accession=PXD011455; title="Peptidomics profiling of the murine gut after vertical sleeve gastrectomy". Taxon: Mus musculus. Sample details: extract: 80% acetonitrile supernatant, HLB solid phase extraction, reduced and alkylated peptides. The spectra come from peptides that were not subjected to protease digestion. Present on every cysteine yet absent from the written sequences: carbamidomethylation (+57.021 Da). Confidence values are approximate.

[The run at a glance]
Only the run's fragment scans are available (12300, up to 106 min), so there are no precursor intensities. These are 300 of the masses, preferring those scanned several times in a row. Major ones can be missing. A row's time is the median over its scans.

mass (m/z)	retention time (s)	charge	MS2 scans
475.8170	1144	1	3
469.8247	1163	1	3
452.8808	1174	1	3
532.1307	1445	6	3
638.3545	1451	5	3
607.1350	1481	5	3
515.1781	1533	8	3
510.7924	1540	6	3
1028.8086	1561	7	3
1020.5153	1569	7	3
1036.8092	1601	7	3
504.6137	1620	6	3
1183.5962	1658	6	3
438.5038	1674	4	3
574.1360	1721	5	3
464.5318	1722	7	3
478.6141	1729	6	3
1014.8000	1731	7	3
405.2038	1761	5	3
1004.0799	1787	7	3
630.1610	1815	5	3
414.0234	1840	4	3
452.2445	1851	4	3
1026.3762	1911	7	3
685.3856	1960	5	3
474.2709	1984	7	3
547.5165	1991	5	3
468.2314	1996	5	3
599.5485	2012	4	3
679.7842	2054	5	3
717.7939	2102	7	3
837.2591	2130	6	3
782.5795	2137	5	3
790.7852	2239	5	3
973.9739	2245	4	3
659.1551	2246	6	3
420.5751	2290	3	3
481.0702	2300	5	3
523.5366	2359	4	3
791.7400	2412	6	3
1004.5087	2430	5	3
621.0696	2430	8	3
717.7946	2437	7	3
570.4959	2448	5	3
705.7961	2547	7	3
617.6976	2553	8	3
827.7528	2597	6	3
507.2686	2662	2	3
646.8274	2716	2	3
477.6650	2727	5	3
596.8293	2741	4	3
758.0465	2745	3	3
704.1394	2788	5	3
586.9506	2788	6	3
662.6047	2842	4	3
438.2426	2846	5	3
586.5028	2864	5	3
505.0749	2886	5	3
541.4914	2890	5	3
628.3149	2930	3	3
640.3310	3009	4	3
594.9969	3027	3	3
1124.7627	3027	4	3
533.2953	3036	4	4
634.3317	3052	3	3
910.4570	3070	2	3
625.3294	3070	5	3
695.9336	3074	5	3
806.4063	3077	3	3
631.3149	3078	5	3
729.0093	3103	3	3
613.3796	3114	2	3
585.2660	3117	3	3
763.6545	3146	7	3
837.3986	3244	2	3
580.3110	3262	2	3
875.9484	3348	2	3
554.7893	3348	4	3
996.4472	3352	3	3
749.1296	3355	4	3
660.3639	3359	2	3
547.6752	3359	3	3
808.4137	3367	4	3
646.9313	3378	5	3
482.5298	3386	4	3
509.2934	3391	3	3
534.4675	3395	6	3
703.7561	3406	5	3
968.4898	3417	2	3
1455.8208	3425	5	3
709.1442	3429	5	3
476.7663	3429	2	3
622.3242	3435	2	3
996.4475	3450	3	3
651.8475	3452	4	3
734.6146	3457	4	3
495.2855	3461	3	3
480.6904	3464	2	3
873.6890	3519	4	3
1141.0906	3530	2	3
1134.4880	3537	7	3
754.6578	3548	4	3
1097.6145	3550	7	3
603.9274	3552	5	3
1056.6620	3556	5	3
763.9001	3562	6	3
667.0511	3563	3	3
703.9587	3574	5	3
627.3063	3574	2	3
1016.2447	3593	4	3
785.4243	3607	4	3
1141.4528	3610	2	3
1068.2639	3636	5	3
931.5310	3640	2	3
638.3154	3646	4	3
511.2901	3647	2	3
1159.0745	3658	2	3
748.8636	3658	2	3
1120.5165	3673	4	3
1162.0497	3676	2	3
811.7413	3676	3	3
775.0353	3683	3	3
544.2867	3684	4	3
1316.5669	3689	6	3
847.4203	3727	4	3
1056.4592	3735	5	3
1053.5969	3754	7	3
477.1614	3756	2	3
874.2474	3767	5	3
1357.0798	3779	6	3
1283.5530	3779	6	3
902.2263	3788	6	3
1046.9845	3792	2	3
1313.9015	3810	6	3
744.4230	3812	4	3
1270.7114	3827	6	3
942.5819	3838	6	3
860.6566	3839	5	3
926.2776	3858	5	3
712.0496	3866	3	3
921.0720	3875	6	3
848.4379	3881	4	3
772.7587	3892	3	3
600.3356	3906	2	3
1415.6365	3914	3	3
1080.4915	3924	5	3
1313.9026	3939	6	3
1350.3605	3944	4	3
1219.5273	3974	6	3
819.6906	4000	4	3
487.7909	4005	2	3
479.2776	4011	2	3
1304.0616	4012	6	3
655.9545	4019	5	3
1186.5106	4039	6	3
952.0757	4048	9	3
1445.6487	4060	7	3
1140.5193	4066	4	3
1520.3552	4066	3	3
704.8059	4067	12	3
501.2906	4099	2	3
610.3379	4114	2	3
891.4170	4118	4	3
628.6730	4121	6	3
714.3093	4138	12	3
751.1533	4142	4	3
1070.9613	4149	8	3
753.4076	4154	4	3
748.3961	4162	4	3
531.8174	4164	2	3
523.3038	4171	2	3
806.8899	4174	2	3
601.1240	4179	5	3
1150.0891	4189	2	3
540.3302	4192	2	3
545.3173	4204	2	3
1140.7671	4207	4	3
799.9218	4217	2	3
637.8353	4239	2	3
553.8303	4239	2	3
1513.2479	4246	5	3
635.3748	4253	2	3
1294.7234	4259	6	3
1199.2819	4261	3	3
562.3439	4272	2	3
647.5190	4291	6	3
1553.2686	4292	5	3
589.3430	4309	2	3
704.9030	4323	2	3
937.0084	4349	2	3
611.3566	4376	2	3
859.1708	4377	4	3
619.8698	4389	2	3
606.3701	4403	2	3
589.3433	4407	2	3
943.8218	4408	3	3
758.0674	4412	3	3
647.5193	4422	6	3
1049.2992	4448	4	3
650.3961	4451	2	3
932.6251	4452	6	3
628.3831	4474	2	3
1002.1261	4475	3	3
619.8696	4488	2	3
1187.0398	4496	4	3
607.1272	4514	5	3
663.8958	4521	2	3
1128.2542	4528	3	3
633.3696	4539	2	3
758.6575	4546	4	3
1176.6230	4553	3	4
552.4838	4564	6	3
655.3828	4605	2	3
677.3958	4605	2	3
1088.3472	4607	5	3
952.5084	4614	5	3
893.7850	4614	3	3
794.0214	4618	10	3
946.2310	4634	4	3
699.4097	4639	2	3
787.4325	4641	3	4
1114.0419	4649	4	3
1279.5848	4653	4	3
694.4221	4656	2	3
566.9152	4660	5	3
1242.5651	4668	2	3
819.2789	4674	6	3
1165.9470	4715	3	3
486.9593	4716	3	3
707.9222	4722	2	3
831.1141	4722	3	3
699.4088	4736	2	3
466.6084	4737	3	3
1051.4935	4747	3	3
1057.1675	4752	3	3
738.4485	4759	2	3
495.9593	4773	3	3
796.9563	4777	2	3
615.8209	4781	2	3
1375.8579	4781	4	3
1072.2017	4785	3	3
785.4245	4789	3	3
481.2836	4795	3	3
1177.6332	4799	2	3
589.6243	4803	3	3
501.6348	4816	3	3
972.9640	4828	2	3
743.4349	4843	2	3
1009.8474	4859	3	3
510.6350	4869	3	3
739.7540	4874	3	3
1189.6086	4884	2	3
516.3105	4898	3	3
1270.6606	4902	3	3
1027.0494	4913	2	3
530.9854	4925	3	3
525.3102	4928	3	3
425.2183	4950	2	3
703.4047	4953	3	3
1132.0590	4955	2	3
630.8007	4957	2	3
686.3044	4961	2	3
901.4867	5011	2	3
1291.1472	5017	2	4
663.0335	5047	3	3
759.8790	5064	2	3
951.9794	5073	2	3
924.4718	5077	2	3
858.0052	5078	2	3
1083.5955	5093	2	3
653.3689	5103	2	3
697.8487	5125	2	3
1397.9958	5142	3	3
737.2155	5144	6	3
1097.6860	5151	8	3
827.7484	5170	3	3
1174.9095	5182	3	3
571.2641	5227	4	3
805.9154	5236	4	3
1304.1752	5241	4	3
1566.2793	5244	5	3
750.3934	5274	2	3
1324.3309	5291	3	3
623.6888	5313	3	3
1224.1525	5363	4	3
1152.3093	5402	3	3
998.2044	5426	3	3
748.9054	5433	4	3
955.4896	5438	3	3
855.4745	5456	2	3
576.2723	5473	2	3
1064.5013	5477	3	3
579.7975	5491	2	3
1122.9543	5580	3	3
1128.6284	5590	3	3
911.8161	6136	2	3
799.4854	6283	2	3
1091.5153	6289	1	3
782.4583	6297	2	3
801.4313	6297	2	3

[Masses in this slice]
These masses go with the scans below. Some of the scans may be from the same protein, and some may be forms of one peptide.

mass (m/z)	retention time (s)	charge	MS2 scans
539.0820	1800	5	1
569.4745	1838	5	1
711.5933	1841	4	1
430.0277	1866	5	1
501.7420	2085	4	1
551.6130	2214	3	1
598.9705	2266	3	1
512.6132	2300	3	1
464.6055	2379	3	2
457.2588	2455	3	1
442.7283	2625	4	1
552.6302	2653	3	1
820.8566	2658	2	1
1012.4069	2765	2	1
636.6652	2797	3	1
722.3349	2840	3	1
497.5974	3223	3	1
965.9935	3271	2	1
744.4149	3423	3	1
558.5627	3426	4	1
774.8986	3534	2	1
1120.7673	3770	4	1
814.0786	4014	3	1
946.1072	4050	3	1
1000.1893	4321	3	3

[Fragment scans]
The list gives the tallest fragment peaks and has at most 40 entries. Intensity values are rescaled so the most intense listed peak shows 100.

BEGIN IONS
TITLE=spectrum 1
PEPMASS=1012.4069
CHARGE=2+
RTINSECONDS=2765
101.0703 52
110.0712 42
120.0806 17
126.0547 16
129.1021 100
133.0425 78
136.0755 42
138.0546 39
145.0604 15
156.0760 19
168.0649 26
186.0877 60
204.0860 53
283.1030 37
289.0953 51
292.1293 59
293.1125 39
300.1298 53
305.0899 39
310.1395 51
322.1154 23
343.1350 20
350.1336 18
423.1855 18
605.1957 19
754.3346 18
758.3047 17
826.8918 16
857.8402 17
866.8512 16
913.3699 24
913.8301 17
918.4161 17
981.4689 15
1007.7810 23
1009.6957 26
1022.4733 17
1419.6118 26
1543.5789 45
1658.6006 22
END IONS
Assignment: SGCQGDSGGPLHCMVNGQY, 0.90
Explained peaks:
101.0703: imm Q
110.0712: imm H
133.0425: imm C(cam)
136.0755: imm Y
145.0604: b(2)
292.1293: y(2)-H2O
293.1125: y(2)-NH3
300.1298: internal-NGQ
305.0899: b(3)
310.1395: y(2)
350.1336: y(3)-NH3
605.1957: b(6)
857.8402: b(17)²⁺
1419.6118: y(13)

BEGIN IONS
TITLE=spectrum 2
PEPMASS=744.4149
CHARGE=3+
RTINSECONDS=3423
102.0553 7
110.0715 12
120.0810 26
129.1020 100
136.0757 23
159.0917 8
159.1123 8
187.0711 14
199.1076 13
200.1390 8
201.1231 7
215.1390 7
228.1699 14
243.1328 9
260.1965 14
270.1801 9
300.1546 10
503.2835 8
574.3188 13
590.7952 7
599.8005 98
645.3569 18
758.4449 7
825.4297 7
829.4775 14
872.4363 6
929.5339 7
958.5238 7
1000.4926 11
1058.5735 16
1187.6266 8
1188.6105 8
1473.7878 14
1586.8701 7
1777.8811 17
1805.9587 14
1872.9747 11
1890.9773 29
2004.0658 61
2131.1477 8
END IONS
Assignment: VKLIESKEAFQEALAAAGDKL, 0.98
Explained peaks:
102.0553: imm E
120.0810: imm F
228.1699: b(2)
260.1965: y(2)
503.2835: y(5)
574.3188: y(6)
645.3569: y(7)
758.4449: y(8)
829.4775: y(9)
958.5238: y(10)
1473.7878: b(13)
1586.8701: b(14)
1777.8811: y(17)
1872.9747: y(18)-H2O
1890.9773: y(18)
2004.0658: y(19)

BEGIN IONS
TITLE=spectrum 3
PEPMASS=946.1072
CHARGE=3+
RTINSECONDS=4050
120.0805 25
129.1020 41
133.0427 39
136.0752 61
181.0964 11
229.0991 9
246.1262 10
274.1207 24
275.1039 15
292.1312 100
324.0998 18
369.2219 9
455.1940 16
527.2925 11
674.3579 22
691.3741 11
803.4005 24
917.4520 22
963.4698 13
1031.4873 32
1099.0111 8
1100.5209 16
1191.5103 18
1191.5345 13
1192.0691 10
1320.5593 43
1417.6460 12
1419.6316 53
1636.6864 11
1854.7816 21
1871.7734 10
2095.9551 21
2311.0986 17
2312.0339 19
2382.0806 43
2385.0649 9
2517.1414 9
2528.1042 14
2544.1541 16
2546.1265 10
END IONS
Assignment: [Acetyl]-AVRASFENNCEVGCFAKLTNAYCL, 0.90
Explained peaks:
120.0805: imm F
133.0427: imm C(cam)
136.0752: imm Y
274.1207: y(2)-H2O
292.1312: y(2)
324.0998: internal-YC
369.2219: b(3)
455.1940: y(3)
527.2925: b(5)
674.3579: b(6)
803.4005: b(7)
917.4520: b(8)
1031.4873: b(9)
1099.0111: b(19)²⁺
1191.5103: b(10)
1191.5345: b(21)²⁺
1320.5593: b(11)
1417.6460: y(12)
1419.6316: b(12)
1636.6864: b(14)
1854.7816: b(16)
2095.9551: b(18)
2382.0806: b(21)
2528.1042: b(22)-NH3

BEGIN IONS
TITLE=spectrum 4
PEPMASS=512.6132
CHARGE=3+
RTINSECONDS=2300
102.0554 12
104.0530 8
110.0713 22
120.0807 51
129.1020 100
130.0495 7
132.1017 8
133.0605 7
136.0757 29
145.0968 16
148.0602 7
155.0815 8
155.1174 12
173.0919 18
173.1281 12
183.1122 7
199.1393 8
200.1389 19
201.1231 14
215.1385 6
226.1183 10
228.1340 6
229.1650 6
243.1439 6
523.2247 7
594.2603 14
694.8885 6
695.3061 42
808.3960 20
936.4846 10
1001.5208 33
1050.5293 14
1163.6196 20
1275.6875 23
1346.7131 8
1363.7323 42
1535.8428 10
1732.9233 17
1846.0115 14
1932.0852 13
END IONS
Assignment: ATSLINKITASRTC, 0.99
Explained peaks:
145.0968: a(2)
155.0815: b(2)-H2O
173.0919: b(2)
523.2247: y(4)
594.2603: y(5)
695.3061: y(6)
808.3960: y(7)
936.4846: y(8)
1050.5293: y(9)
1163.6196: y(10)
1346.7131: y(12)-NH3
1363.7323: y(12)

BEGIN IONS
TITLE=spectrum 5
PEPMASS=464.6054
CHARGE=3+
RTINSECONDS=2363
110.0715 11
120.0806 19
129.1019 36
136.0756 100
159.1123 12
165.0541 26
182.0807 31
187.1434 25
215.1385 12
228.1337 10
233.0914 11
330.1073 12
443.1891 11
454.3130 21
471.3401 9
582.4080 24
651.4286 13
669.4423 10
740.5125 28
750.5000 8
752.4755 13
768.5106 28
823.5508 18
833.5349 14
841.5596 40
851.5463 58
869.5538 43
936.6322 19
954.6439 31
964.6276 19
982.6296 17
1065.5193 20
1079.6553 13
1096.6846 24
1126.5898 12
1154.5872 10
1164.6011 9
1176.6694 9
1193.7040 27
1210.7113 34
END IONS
Assignment: LRLAKSVTLNNY, 0.99
Explained peaks:
136.0756: imm Y
182.0807: y(1)
187.1434: internal-TL-CO
215.1385: internal-TL
228.1337: internal-LN
454.3130: b(4)
582.4080: b(5)
651.4286: b(6)-H2O
669.4423: b(6)
740.5125: a(7)
750.5000: b(7)-H2O
768.5106: b(7)
841.5596: a(8)
851.5463: b(8)-H2O
869.5538: b(8)
954.6439: a(9)
964.6276: b(9)-H2O
982.6296: b(9)
1079.6553: b(10)-NH3
1096.6846: b(10)
1193.7040: b(11)-NH3
1210.7113: b(11)

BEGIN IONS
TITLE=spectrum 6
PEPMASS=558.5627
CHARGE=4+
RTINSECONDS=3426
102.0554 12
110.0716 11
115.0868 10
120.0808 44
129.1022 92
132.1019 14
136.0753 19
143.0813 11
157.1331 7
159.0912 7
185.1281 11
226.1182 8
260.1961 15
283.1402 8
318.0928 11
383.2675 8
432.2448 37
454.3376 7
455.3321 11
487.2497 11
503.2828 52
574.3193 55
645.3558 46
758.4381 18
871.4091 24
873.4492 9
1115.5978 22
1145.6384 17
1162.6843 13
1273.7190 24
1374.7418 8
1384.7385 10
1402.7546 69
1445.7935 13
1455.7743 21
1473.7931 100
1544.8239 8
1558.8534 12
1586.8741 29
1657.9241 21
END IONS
Same neutral mass as scan 2, at another charge and at about the same time. The peaks in common include that scan's b(13), b(14), y(2), y(5), y(6), y(7) and y(8).
Assignment: VKLIESKEAFQEALAAAGDKL, 0.98
Explained peaks:
102.0554: imm E
115.0868: internal-AA-CO
120.0808: imm F
132.1019: y(1)
143.0813: internal-AA
157.1331: internal-AL-CO
185.1281: internal-AL
260.1961: y(2)
432.2448: y(4)
454.3376: b(4)
503.2828: y(5)
574.3193: y(6)
645.3558: y(7)
758.4381: y(8)
1273.7190: b(11)
1384.7385: b(12)-H2O
1402.7546: b(12)
1445.7935: a(13)
1455.7743: b(13)-H2O
1473.7931: b(13)
1586.8741: b(14)
1657.9241: b(15)

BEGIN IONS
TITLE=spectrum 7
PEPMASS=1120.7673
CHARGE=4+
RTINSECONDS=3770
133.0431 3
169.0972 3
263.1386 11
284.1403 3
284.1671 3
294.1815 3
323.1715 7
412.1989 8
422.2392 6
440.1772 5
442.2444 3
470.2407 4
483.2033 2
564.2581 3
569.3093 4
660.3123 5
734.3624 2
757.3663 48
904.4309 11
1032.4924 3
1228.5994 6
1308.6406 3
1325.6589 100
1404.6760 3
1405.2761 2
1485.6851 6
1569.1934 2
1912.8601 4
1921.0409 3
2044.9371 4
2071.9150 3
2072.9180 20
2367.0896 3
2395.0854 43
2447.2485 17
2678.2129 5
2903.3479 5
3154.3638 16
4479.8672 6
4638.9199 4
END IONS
Assignment: unknown

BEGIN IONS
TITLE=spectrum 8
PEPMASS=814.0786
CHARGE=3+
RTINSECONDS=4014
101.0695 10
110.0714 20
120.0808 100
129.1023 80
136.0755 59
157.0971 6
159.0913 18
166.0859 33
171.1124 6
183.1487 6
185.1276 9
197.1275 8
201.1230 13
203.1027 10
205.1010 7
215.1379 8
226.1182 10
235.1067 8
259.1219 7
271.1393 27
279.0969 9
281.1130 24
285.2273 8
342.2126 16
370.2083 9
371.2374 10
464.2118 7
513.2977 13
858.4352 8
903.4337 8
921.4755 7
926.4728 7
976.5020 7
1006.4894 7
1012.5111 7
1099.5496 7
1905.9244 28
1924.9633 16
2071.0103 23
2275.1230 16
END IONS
Assignment: VGNVFELNFKNVKLSSGYYDF, 0.90
Explained peaks:
120.0808: imm F
129.1023: a(2)
136.0755: imm Y
157.0971: b(2)
166.0859: y(1)
201.1230: internal-LS
271.1393: b(3)
279.0969: internal-YD
281.1130: y(2)
342.2126: a(4)
370.2083: b(4)
1905.9244: y(16)-H2O
2071.0103: y(17)
2275.1230: b(20)

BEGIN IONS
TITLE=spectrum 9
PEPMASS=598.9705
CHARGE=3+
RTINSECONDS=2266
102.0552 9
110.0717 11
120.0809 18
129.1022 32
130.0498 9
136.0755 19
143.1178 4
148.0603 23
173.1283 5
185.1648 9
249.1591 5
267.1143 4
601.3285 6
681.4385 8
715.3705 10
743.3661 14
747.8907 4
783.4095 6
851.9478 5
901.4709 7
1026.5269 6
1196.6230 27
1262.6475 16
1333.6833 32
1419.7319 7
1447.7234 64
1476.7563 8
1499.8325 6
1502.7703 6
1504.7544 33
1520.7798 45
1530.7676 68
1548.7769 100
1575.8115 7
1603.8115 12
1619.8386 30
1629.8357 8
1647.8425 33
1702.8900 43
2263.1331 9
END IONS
Assignment: SVRVEGDSRYIANTVE, 0.90
Explained peaks:
102.0552: imm E
130.0498: y(1)-H2O
136.0755: imm Y
148.0603: y(1)
715.3705: a(7)
743.3661: b(7)
1262.6475: b(11)
1333.6833: b(12)
1419.7319: a(13)
1447.7234: b(13)
1520.7798: a(14)
1530.7676: b(14)-H2O
1548.7769: b(14)
1619.8386: a(15)
1629.8357: b(15)-H2O
1647.8425: b(15)

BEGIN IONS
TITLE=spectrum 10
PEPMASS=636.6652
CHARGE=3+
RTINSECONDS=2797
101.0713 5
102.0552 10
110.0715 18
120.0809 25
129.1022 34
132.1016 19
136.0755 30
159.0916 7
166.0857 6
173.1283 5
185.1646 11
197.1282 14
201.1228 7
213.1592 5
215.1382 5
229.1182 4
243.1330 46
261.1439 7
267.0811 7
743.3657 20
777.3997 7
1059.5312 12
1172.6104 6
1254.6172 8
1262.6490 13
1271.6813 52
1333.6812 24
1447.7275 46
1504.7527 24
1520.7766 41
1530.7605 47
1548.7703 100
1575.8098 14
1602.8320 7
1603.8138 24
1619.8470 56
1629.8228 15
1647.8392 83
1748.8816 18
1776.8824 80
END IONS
Relative to scan 9, the neutral mass is about 113.08 Da heavier. Shared peaks include scan 9's b(7), b(11), b(12), b(13), b(14) and b(15). Moved by the same mass: scan 9's y(1) to 261.1439 (y(2) here).
Assignment: SVRVEGDSRYIANTVEL, 0.90
Explained peaks:
102.0552: imm E
132.1016: y(1)
136.0755: imm Y
173.1283: internal-TV-CO
201.1228: internal-TV
229.1182: internal-VE
243.1330: y(2)-H2O
261.1439: y(2)
743.3657: b(7)
1262.6490: b(11)
1333.6812: b(12)
1447.7275: b(13)
1520.7766: a(14)
1530.7605: b(14)-H2O
1548.7703: b(14)
1619.8470: a(15)
1629.8228: b(15)-H2O
1647.8392: b(15)
1748.8816: a(16)
1776.8824: b(16)

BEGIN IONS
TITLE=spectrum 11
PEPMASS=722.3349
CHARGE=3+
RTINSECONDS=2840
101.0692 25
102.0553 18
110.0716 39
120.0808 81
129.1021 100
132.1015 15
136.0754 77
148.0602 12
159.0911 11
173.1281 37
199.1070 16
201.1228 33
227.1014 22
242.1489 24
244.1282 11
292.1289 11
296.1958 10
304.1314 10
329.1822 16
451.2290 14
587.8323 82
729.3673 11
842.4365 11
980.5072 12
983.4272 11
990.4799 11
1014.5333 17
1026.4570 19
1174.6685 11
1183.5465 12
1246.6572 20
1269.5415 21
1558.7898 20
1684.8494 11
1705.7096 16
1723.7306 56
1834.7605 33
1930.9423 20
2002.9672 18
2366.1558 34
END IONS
Assignment: ISLQYQYGGSWHHTCGGTL, 0.90
Explained peaks:
101.0692: imm Q
110.0716: imm H
132.1015: y(1)
136.0754: imm Y
159.0911: imm W
173.1281: a(2)
201.1228: b(2)
296.1958: b(3)-H2O
329.1822: y(4)-H2O
1026.4570: y(18)²⁺
1269.5415: y(12)
1705.7096: y(15)-H2O
1723.7306: y(15)
1834.7605: y(16)-NH3

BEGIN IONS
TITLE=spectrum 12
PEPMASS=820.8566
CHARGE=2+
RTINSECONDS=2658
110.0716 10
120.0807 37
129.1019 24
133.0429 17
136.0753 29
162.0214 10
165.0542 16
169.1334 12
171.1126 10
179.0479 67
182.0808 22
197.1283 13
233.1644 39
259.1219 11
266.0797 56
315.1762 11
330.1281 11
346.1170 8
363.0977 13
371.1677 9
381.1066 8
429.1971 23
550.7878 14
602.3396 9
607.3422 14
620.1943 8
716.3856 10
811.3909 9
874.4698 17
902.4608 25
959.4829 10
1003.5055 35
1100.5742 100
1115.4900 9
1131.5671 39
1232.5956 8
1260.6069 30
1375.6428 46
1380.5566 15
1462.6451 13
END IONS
Assignment: FINARNWTQEDSC, 0.99
Explained peaks:
120.0807: imm F
133.0429: imm C(cam)
179.0479: y(1)
233.1644: a(2)
266.0797: y(2)
363.0977: y(3)-H2O
381.1066: y(3)
602.3396: b(5)
620.1943: y(5)-H2O
716.3856: b(6)
874.4698: a(7)
902.4608: b(7)
1003.5055: b(8)
1131.5671: b(9)
1260.6069: b(10)
1375.6428: b(11)
1380.5566: y(11)

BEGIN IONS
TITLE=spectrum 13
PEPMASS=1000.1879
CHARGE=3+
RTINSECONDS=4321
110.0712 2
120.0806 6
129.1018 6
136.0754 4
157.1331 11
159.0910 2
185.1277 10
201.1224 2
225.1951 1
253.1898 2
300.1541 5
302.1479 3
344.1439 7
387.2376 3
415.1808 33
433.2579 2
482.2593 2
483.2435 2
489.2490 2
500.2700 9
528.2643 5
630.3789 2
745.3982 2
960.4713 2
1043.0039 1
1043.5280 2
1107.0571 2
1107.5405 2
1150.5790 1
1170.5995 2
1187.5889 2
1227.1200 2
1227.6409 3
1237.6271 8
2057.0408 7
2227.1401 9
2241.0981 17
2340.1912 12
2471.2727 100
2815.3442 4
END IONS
Assignment: not identified

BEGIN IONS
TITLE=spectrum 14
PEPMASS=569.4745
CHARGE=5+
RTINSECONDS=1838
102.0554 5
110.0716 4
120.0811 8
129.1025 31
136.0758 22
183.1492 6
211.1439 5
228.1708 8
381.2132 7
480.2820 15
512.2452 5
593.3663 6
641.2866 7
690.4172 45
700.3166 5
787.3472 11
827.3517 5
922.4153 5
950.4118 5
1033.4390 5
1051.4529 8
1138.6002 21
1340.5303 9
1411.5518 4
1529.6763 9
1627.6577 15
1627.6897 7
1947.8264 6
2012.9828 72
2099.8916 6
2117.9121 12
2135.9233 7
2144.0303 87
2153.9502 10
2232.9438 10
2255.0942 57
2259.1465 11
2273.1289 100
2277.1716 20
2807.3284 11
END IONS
Assignment: YERHNSYTCEATHKTSTSPIVKSF, 0.90
Explained peaks:
102.0554: imm E
110.0716: imm H
120.0811: imm F
136.0758: imm Y
381.2132: y(3)
480.2820: y(4)
593.3663: y(5)
690.4172: y(6)
700.3166: b(5)
787.3472: b(6)
922.4153: a(7)
950.4118: b(7)
1033.4390: b(8)-H2O
1051.4529: b(8)
1340.5303: b(10)
1947.8264: b(16)-H2O
2135.9233: b(18)-H2O
2144.0303: y(19)

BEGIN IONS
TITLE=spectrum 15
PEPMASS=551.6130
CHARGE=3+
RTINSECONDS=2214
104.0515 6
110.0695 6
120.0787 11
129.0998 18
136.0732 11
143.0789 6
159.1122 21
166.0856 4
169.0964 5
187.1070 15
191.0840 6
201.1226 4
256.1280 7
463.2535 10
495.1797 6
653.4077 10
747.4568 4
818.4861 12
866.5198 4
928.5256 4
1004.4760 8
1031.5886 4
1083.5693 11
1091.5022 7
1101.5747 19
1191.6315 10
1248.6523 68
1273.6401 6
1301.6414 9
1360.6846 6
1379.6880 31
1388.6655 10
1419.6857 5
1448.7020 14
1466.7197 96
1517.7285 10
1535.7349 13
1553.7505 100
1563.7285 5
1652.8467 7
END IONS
Assignment: VSSMGCNVARKPTVF, 0.99
Explained peaks:
104.0515: imm M
120.0787: imm F
159.1122: a(2)
166.0856: y(1)
169.0964: b(2)-H2O
187.1070: b(2)
201.1226: internal-TV
256.1280: b(3)-H2O
463.2535: y(4)
818.4861: y(7)
1031.5886: y(9)
1191.6315: y(10)
1248.6523: y(11)
1360.6846: a(13)
1379.6880: y(12)
1388.6655: b(13)
1448.7020: y(13)-H2O
1466.7197: y(13)
1535.7349: y(14)-H2O
1553.7505: y(14)

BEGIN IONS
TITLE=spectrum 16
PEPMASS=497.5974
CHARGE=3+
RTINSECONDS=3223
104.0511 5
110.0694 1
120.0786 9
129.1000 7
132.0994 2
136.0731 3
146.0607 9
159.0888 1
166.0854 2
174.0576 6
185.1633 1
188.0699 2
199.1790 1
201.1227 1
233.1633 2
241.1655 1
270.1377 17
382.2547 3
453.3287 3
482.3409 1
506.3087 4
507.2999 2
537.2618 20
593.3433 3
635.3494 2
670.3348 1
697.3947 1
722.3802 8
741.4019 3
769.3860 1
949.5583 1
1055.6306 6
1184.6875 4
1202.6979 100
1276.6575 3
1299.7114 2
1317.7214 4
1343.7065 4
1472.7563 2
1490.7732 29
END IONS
Assignment: [Acetyl]-MDPRKVSELRAF, 0.99
Explained peaks:
104.0511: imm M
120.0786: imm F
146.0607: a(1)
166.0854: y(1)
174.0576: b(1)
382.2547: internal-PRK
506.3087: y(4)
593.3433: y(10)-NH3²⁺
635.3494: y(5)
670.3348: b(5)
697.3947: internal-PRKVSE
722.3802: y(6)
1184.6875: y(10)-H2O
1202.6979: y(10)
1299.7114: y(11)-H2O
1317.7214: y(11)
1490.7732: precursor

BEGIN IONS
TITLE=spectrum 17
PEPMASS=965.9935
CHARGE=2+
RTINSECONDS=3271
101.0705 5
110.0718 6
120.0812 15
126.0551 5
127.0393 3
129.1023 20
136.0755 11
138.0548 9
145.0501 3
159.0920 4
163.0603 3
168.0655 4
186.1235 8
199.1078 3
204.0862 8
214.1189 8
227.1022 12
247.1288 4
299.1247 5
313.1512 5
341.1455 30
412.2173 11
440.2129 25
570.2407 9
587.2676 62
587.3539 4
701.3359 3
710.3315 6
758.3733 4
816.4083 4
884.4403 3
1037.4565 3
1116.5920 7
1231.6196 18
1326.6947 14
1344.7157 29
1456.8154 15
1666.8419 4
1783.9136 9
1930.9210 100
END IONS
Assignment: MKTILSNQTVDIPENVE, 0.90
Explained peaks:
101.0705: imm Q
247.1288: y(2)
341.1455: internal-PEN
440.2129: internal-PENV
570.2407: y(5)-NH3
587.2676: y(5)
587.3539: b(5)
1116.5920: b(10)
1231.6196: b(11)
1326.6947: b(12)-H2O
1344.7157: b(12)
1666.8419: b(15)-H2O
1783.9136: b(16)

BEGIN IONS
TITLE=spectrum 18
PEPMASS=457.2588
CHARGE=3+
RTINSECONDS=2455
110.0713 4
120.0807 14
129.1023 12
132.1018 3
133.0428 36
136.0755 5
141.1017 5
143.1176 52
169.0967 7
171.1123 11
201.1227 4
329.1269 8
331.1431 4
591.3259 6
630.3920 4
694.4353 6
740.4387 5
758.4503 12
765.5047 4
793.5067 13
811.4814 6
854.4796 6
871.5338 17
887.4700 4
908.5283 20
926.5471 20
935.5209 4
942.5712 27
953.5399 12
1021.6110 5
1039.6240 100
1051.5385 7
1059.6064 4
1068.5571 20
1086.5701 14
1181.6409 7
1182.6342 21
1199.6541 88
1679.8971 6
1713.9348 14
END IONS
Assignment: GLCPALQRKVDL, 0.99
Explained peaks:
132.1018: y(1)
133.0428: imm C(cam)
141.1017: internal-PA-CO
143.1176: a(2)
169.0967: internal-PA
171.1123: b(2)
329.1269: internal-CPA
331.1431: b(3)
591.3259: y(10)-H2O²⁺
630.3920: y(5)
694.4353: internal-PALQRK
740.4387: y(6)-H2O
758.4503: y(6)
871.5338: y(7)
942.5712: y(8)
1021.6110: y(9)-H2O
1039.6240: y(9)
1181.6409: y(10)-H2O
1182.6342: y(10)-NH3
1199.6541: y(10)

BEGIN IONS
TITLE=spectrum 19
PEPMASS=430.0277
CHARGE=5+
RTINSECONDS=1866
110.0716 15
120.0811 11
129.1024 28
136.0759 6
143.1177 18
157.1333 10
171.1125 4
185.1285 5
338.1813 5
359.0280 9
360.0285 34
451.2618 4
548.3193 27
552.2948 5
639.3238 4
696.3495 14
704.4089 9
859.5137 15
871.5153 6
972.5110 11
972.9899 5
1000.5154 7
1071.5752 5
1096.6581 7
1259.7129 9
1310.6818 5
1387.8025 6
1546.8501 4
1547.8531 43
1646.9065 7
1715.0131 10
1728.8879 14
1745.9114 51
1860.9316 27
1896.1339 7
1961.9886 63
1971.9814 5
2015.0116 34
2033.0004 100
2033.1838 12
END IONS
Assignment: LATDKREKIEEHGSMRVF, 0.90
Explained peaks:
110.0716: imm H
120.0811: imm F
157.1333: a(2)
185.1285: b(2)
552.2948: y(4)
639.3238: y(5)
696.3495: y(6)
972.9899: y(16)-NH3²⁺
1728.8879: y(14)-NH3
1745.9114: y(14)
1860.9316: y(15)
1961.9886: y(16)
2015.0116: y(17)-H2O
2033.0004: y(17)

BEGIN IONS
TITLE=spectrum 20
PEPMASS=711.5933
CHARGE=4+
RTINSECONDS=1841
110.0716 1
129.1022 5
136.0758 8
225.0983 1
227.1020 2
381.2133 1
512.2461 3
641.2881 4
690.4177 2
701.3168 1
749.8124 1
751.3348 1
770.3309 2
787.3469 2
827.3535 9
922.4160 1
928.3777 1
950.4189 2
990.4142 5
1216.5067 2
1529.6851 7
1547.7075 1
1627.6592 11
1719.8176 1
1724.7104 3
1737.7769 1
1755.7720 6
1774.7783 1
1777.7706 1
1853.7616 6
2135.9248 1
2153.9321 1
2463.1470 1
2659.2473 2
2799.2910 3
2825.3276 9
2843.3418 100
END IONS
Same neutral mass as scan 14, at another charge and at about the same time. The peaks in common include scan 14's b(6), b(7), y(3) and y(6).
Assignment: YERHNSYTCEATHKTSTSPIVKSF, 0.60 / something else, 0.40
Explained peaks:
110.0716: imm H
136.0758: imm Y
381.2133: y(3)
690.4177: y(6)
787.3469: b(6)
922.4160: a(7)
950.4189: b(7)
1777.7706: b(14)
2135.9248: b(18)-H2O
2153.9321: b(18)
2463.1470: b(21)
2843.3418: precursor

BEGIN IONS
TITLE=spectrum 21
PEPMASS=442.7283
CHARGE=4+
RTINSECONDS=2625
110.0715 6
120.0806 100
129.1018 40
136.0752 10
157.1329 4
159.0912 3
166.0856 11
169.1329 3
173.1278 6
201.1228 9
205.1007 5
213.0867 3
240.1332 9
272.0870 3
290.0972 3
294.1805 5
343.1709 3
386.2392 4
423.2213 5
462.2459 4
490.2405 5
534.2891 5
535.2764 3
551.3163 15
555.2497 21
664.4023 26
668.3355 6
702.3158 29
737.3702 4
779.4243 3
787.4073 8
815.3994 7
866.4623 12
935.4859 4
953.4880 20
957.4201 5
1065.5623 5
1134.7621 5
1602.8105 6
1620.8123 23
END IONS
Assignment: FGREPDLSSDIKEKF, 0.99
Explained peaks:
120.0806: imm F
166.0856: y(1)
173.1278: internal-LS-CO
201.1228: internal-LS
213.0867: internal-PD
272.0870: internal-SSD-H2O
290.0972: internal-SSD
294.1805: y(2)
343.1709: internal-GRE
386.2392: internal-KEK
423.2213: y(3)
462.2459: a(4)
490.2405: b(4)
534.2891: y(4)-NH3
551.3163: y(4)
664.4023: y(5)
702.3158: b(6)
779.4243: y(6)
787.4073: a(7)
815.3994: b(7)
866.4623: y(7)
935.4859: y(8)-H2O
953.4880: y(8)
1602.8105: b(14)
1620.8123: y(14)

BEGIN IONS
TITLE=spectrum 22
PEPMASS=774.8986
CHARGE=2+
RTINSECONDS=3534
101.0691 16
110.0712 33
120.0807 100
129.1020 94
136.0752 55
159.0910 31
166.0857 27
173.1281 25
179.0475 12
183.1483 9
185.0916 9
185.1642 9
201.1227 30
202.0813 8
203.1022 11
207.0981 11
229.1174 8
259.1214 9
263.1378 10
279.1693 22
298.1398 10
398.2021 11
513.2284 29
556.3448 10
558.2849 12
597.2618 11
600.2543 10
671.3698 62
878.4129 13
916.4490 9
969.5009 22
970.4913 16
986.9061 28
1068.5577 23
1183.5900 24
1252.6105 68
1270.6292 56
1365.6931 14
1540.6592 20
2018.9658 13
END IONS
Assignment: IKSNLDPSNVDSLF, 0.98
Explained peaks:
120.0807: imm F
166.0857: y(1)
173.1281: internal-SL-CO
185.0916: internal-PS
201.1227: internal-SL
202.0813: internal-SN
229.1174: internal-LD
279.1693: y(2)
398.2021: internal-PSNV
513.2284: internal-PSNVD
556.3448: b(5)
671.3698: b(6)
878.4129: y(8)
969.5009: b(9)
1068.5577: b(10)
1183.5900: b(11)
1252.6105: b(12)-H2O
1270.6292: b(12)
1365.6931: b(13)-H2O

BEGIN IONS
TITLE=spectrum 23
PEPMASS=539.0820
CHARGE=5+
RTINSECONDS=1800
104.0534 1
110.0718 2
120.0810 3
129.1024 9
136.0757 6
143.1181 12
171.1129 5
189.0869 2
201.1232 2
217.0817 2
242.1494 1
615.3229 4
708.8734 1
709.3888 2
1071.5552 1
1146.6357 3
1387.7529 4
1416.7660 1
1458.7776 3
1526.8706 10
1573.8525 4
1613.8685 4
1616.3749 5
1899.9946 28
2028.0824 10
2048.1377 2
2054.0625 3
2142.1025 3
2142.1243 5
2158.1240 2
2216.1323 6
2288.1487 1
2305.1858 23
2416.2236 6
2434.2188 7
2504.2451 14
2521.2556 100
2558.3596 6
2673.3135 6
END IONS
Assignment: AVSEYNKGSNDAYHSRAIQVVRAR, 0.90
Explained peaks:
110.0718: imm H
136.0757: imm Y
143.1181: a(2)
171.1129: b(2)
189.0869: internal-SE-CO
217.0817: internal-SE
242.1494: internal-IQ
1071.5552: y(19)²⁺
1526.8706: y(13)
1899.9946: y(17)
2028.0824: y(18)
2142.1243: y(19)
2288.1487: y(20)-NH3
2305.1858: y(20)
2416.2236: y(21)-H2O
2434.2188: y(21)
2504.2451: y(22)-NH3
2521.2556: y(22)

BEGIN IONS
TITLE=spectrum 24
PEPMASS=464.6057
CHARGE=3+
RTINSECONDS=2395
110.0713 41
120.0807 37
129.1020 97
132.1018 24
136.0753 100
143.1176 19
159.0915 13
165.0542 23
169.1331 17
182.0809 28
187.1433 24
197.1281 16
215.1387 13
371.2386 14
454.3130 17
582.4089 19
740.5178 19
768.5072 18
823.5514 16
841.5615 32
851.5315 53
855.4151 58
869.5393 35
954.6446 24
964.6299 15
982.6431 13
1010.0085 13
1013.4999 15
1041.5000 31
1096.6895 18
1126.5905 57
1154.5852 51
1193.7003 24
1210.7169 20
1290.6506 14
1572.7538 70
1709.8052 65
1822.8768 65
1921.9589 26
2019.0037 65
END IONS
Same precursor as scan 5. The peaks in common include that scan's b(4), b(5), b(7), b(9), b(10), b(11) and y(1).
Assignment: LRLAKSVTLNNY, 0.99
Explained peaks:
136.0753: imm Y
182.0809: y(1)
454.3130: b(4)
582.4089: b(5)
740.5178: a(7)
768.5072: b(7)
954.6446: a(9)
964.6299: b(9)-H2O
982.6431: b(9)
1096.6895: b(10)
1193.7003: b(11)-NH3
1210.7169: b(11)

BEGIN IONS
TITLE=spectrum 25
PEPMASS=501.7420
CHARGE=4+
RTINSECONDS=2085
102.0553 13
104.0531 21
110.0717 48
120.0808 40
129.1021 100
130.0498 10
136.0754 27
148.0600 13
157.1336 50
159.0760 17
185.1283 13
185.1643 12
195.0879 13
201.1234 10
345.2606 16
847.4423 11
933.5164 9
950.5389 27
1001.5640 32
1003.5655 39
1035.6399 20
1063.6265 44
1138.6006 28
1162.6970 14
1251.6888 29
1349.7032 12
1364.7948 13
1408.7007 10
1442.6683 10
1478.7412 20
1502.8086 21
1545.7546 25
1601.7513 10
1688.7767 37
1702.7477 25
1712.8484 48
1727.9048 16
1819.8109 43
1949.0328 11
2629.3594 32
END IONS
Assignment: ALMSCAKHKDYPFHAEV, 0.60 / something else, 0.40
Explained peaks:
102.0553: imm E
104.0531: imm M
110.0717: imm H
120.0808: imm F
136.0754: imm Y
157.1336: a(2)
185.1283: b(2)
1601.7513: y(13)
1688.7767: y(14)
1819.8109: y(15)

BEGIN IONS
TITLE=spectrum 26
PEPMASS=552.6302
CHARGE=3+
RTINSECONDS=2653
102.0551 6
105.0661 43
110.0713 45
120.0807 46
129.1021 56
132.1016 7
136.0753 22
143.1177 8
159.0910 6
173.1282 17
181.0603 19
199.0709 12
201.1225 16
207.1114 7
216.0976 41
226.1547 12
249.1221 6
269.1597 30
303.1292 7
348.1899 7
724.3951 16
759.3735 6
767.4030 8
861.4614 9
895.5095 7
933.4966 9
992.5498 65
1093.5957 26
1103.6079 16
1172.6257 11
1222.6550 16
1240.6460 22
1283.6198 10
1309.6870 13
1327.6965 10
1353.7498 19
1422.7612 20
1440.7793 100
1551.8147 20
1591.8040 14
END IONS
Assignment: SQSLFTPKQEIQHL, 0.99
Explained peaks:
102.0551: imm E
110.0713: imm H
120.0807: imm F
132.1016: y(1)
173.1282: internal-SL-CO
199.0709: b(2)-NH3
201.1225: internal-SL
216.0976: b(2)
226.1547: internal-PK
249.1221: internal-FT
269.1597: y(2)
303.1292: b(3)
348.1899: internal-SLF
724.3951: internal-PKQEIQ
767.4030: y(6)
992.5498: y(8)
1093.5957: y(9)
1222.6550: y(10)-H2O
1353.7498: y(11)
1422.7612: y(12)-H2O
1440.7793: y(12)
1551.8147: y(13)-NH3

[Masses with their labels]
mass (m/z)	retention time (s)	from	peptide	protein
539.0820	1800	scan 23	AVSEYNKGSNDAYHSRAIQVVRAR	Cst3
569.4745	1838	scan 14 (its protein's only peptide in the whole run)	YERHNSYTCEATHKTSTSPIVKSF	Igkc (rests on one peptide)
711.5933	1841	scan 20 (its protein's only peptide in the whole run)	YERHNSYTCEATHKTSTSPIVKSF (uncertain)	Igkc, if the peptide is right (rests on one peptide)
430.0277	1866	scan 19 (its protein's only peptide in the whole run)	LATDKREKIEEHGSMRVF	Mup20 (rests on one peptide)
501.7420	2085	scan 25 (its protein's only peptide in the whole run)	ALMSCAKHKDYPFHAEV (uncertain)	Akr1b1, if the peptide is right (rests on one peptide)
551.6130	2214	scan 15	VSSMGCNVARKPTVF	Cela1
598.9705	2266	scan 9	SVRVEGDSRYIANTVE	Rpn2
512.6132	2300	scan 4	ATSLINKITASRTC	Scgb1b27
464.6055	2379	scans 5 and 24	LRLAKSVTLNNY	Cela1
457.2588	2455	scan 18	GLCPALQRKVDL	Scgb1b27
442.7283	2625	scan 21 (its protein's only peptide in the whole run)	FGREPDLSSDIKEKF	Mup5 (rests on one peptide)
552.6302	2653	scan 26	SQSLFTPKQEIQHL	Rpn2
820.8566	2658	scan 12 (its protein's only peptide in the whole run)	FINARNWTQEDSC	Pfas (rests on one peptide)
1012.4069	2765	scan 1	SGCQGDSGGPLHCMVNGQY	Cela1
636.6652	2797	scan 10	SVRVEGDSRYIANTVEL	Rpn2
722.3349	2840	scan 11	ISLQYQYGGSWHHTCGGTL	Cela1
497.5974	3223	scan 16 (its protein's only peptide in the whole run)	[Acetyl]-MDPRKVSELRAF	St13 (rests on one peptide)
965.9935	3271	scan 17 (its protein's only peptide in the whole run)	MKTILSNQTVDIPENVE	Rpl9 (rests on one peptide)
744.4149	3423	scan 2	VKLIESKEAFQEALAAAGDKL	Txn
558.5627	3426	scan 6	VKLIESKEAFQEALAAAGDKL	Txn
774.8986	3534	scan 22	IKSNLDPSNVDSLF	Rpn2
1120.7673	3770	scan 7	not assigned	-
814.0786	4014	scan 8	VGNVFELNFKNVKLSSGYYDF	Rpn2
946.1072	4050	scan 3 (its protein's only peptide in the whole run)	[Acetyl]-AVRASFENNCEVGCFAKLTNAYCL	Eif6 (rests on one peptide)
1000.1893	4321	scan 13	not assigned	-

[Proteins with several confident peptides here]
- Scans 1, 5, 11, 15 and 24: 4 peptides of Chymotrypsin-like elastase family member 1 (Cela1, Q91X79). These scans cover residues 42-60, 123-134, 208-226 and 235-249 of its 266 residues.
- Scans 4 and 18: 2 peptides of ABPA27 (Scgb1b27, Q91WB5). These scans cover residues 23-34 and 79-92 of its 92 residues.
- Scans 8, 9, 10, 22 and 26: 5 peptides of Dolichyl-diphosphooligosaccharide--protein glycosyltransferase subunit 2 (Rpn2, Q9DBG6). These scans cover residues 75-88, 328-365 and 516-529 of its 631 residues.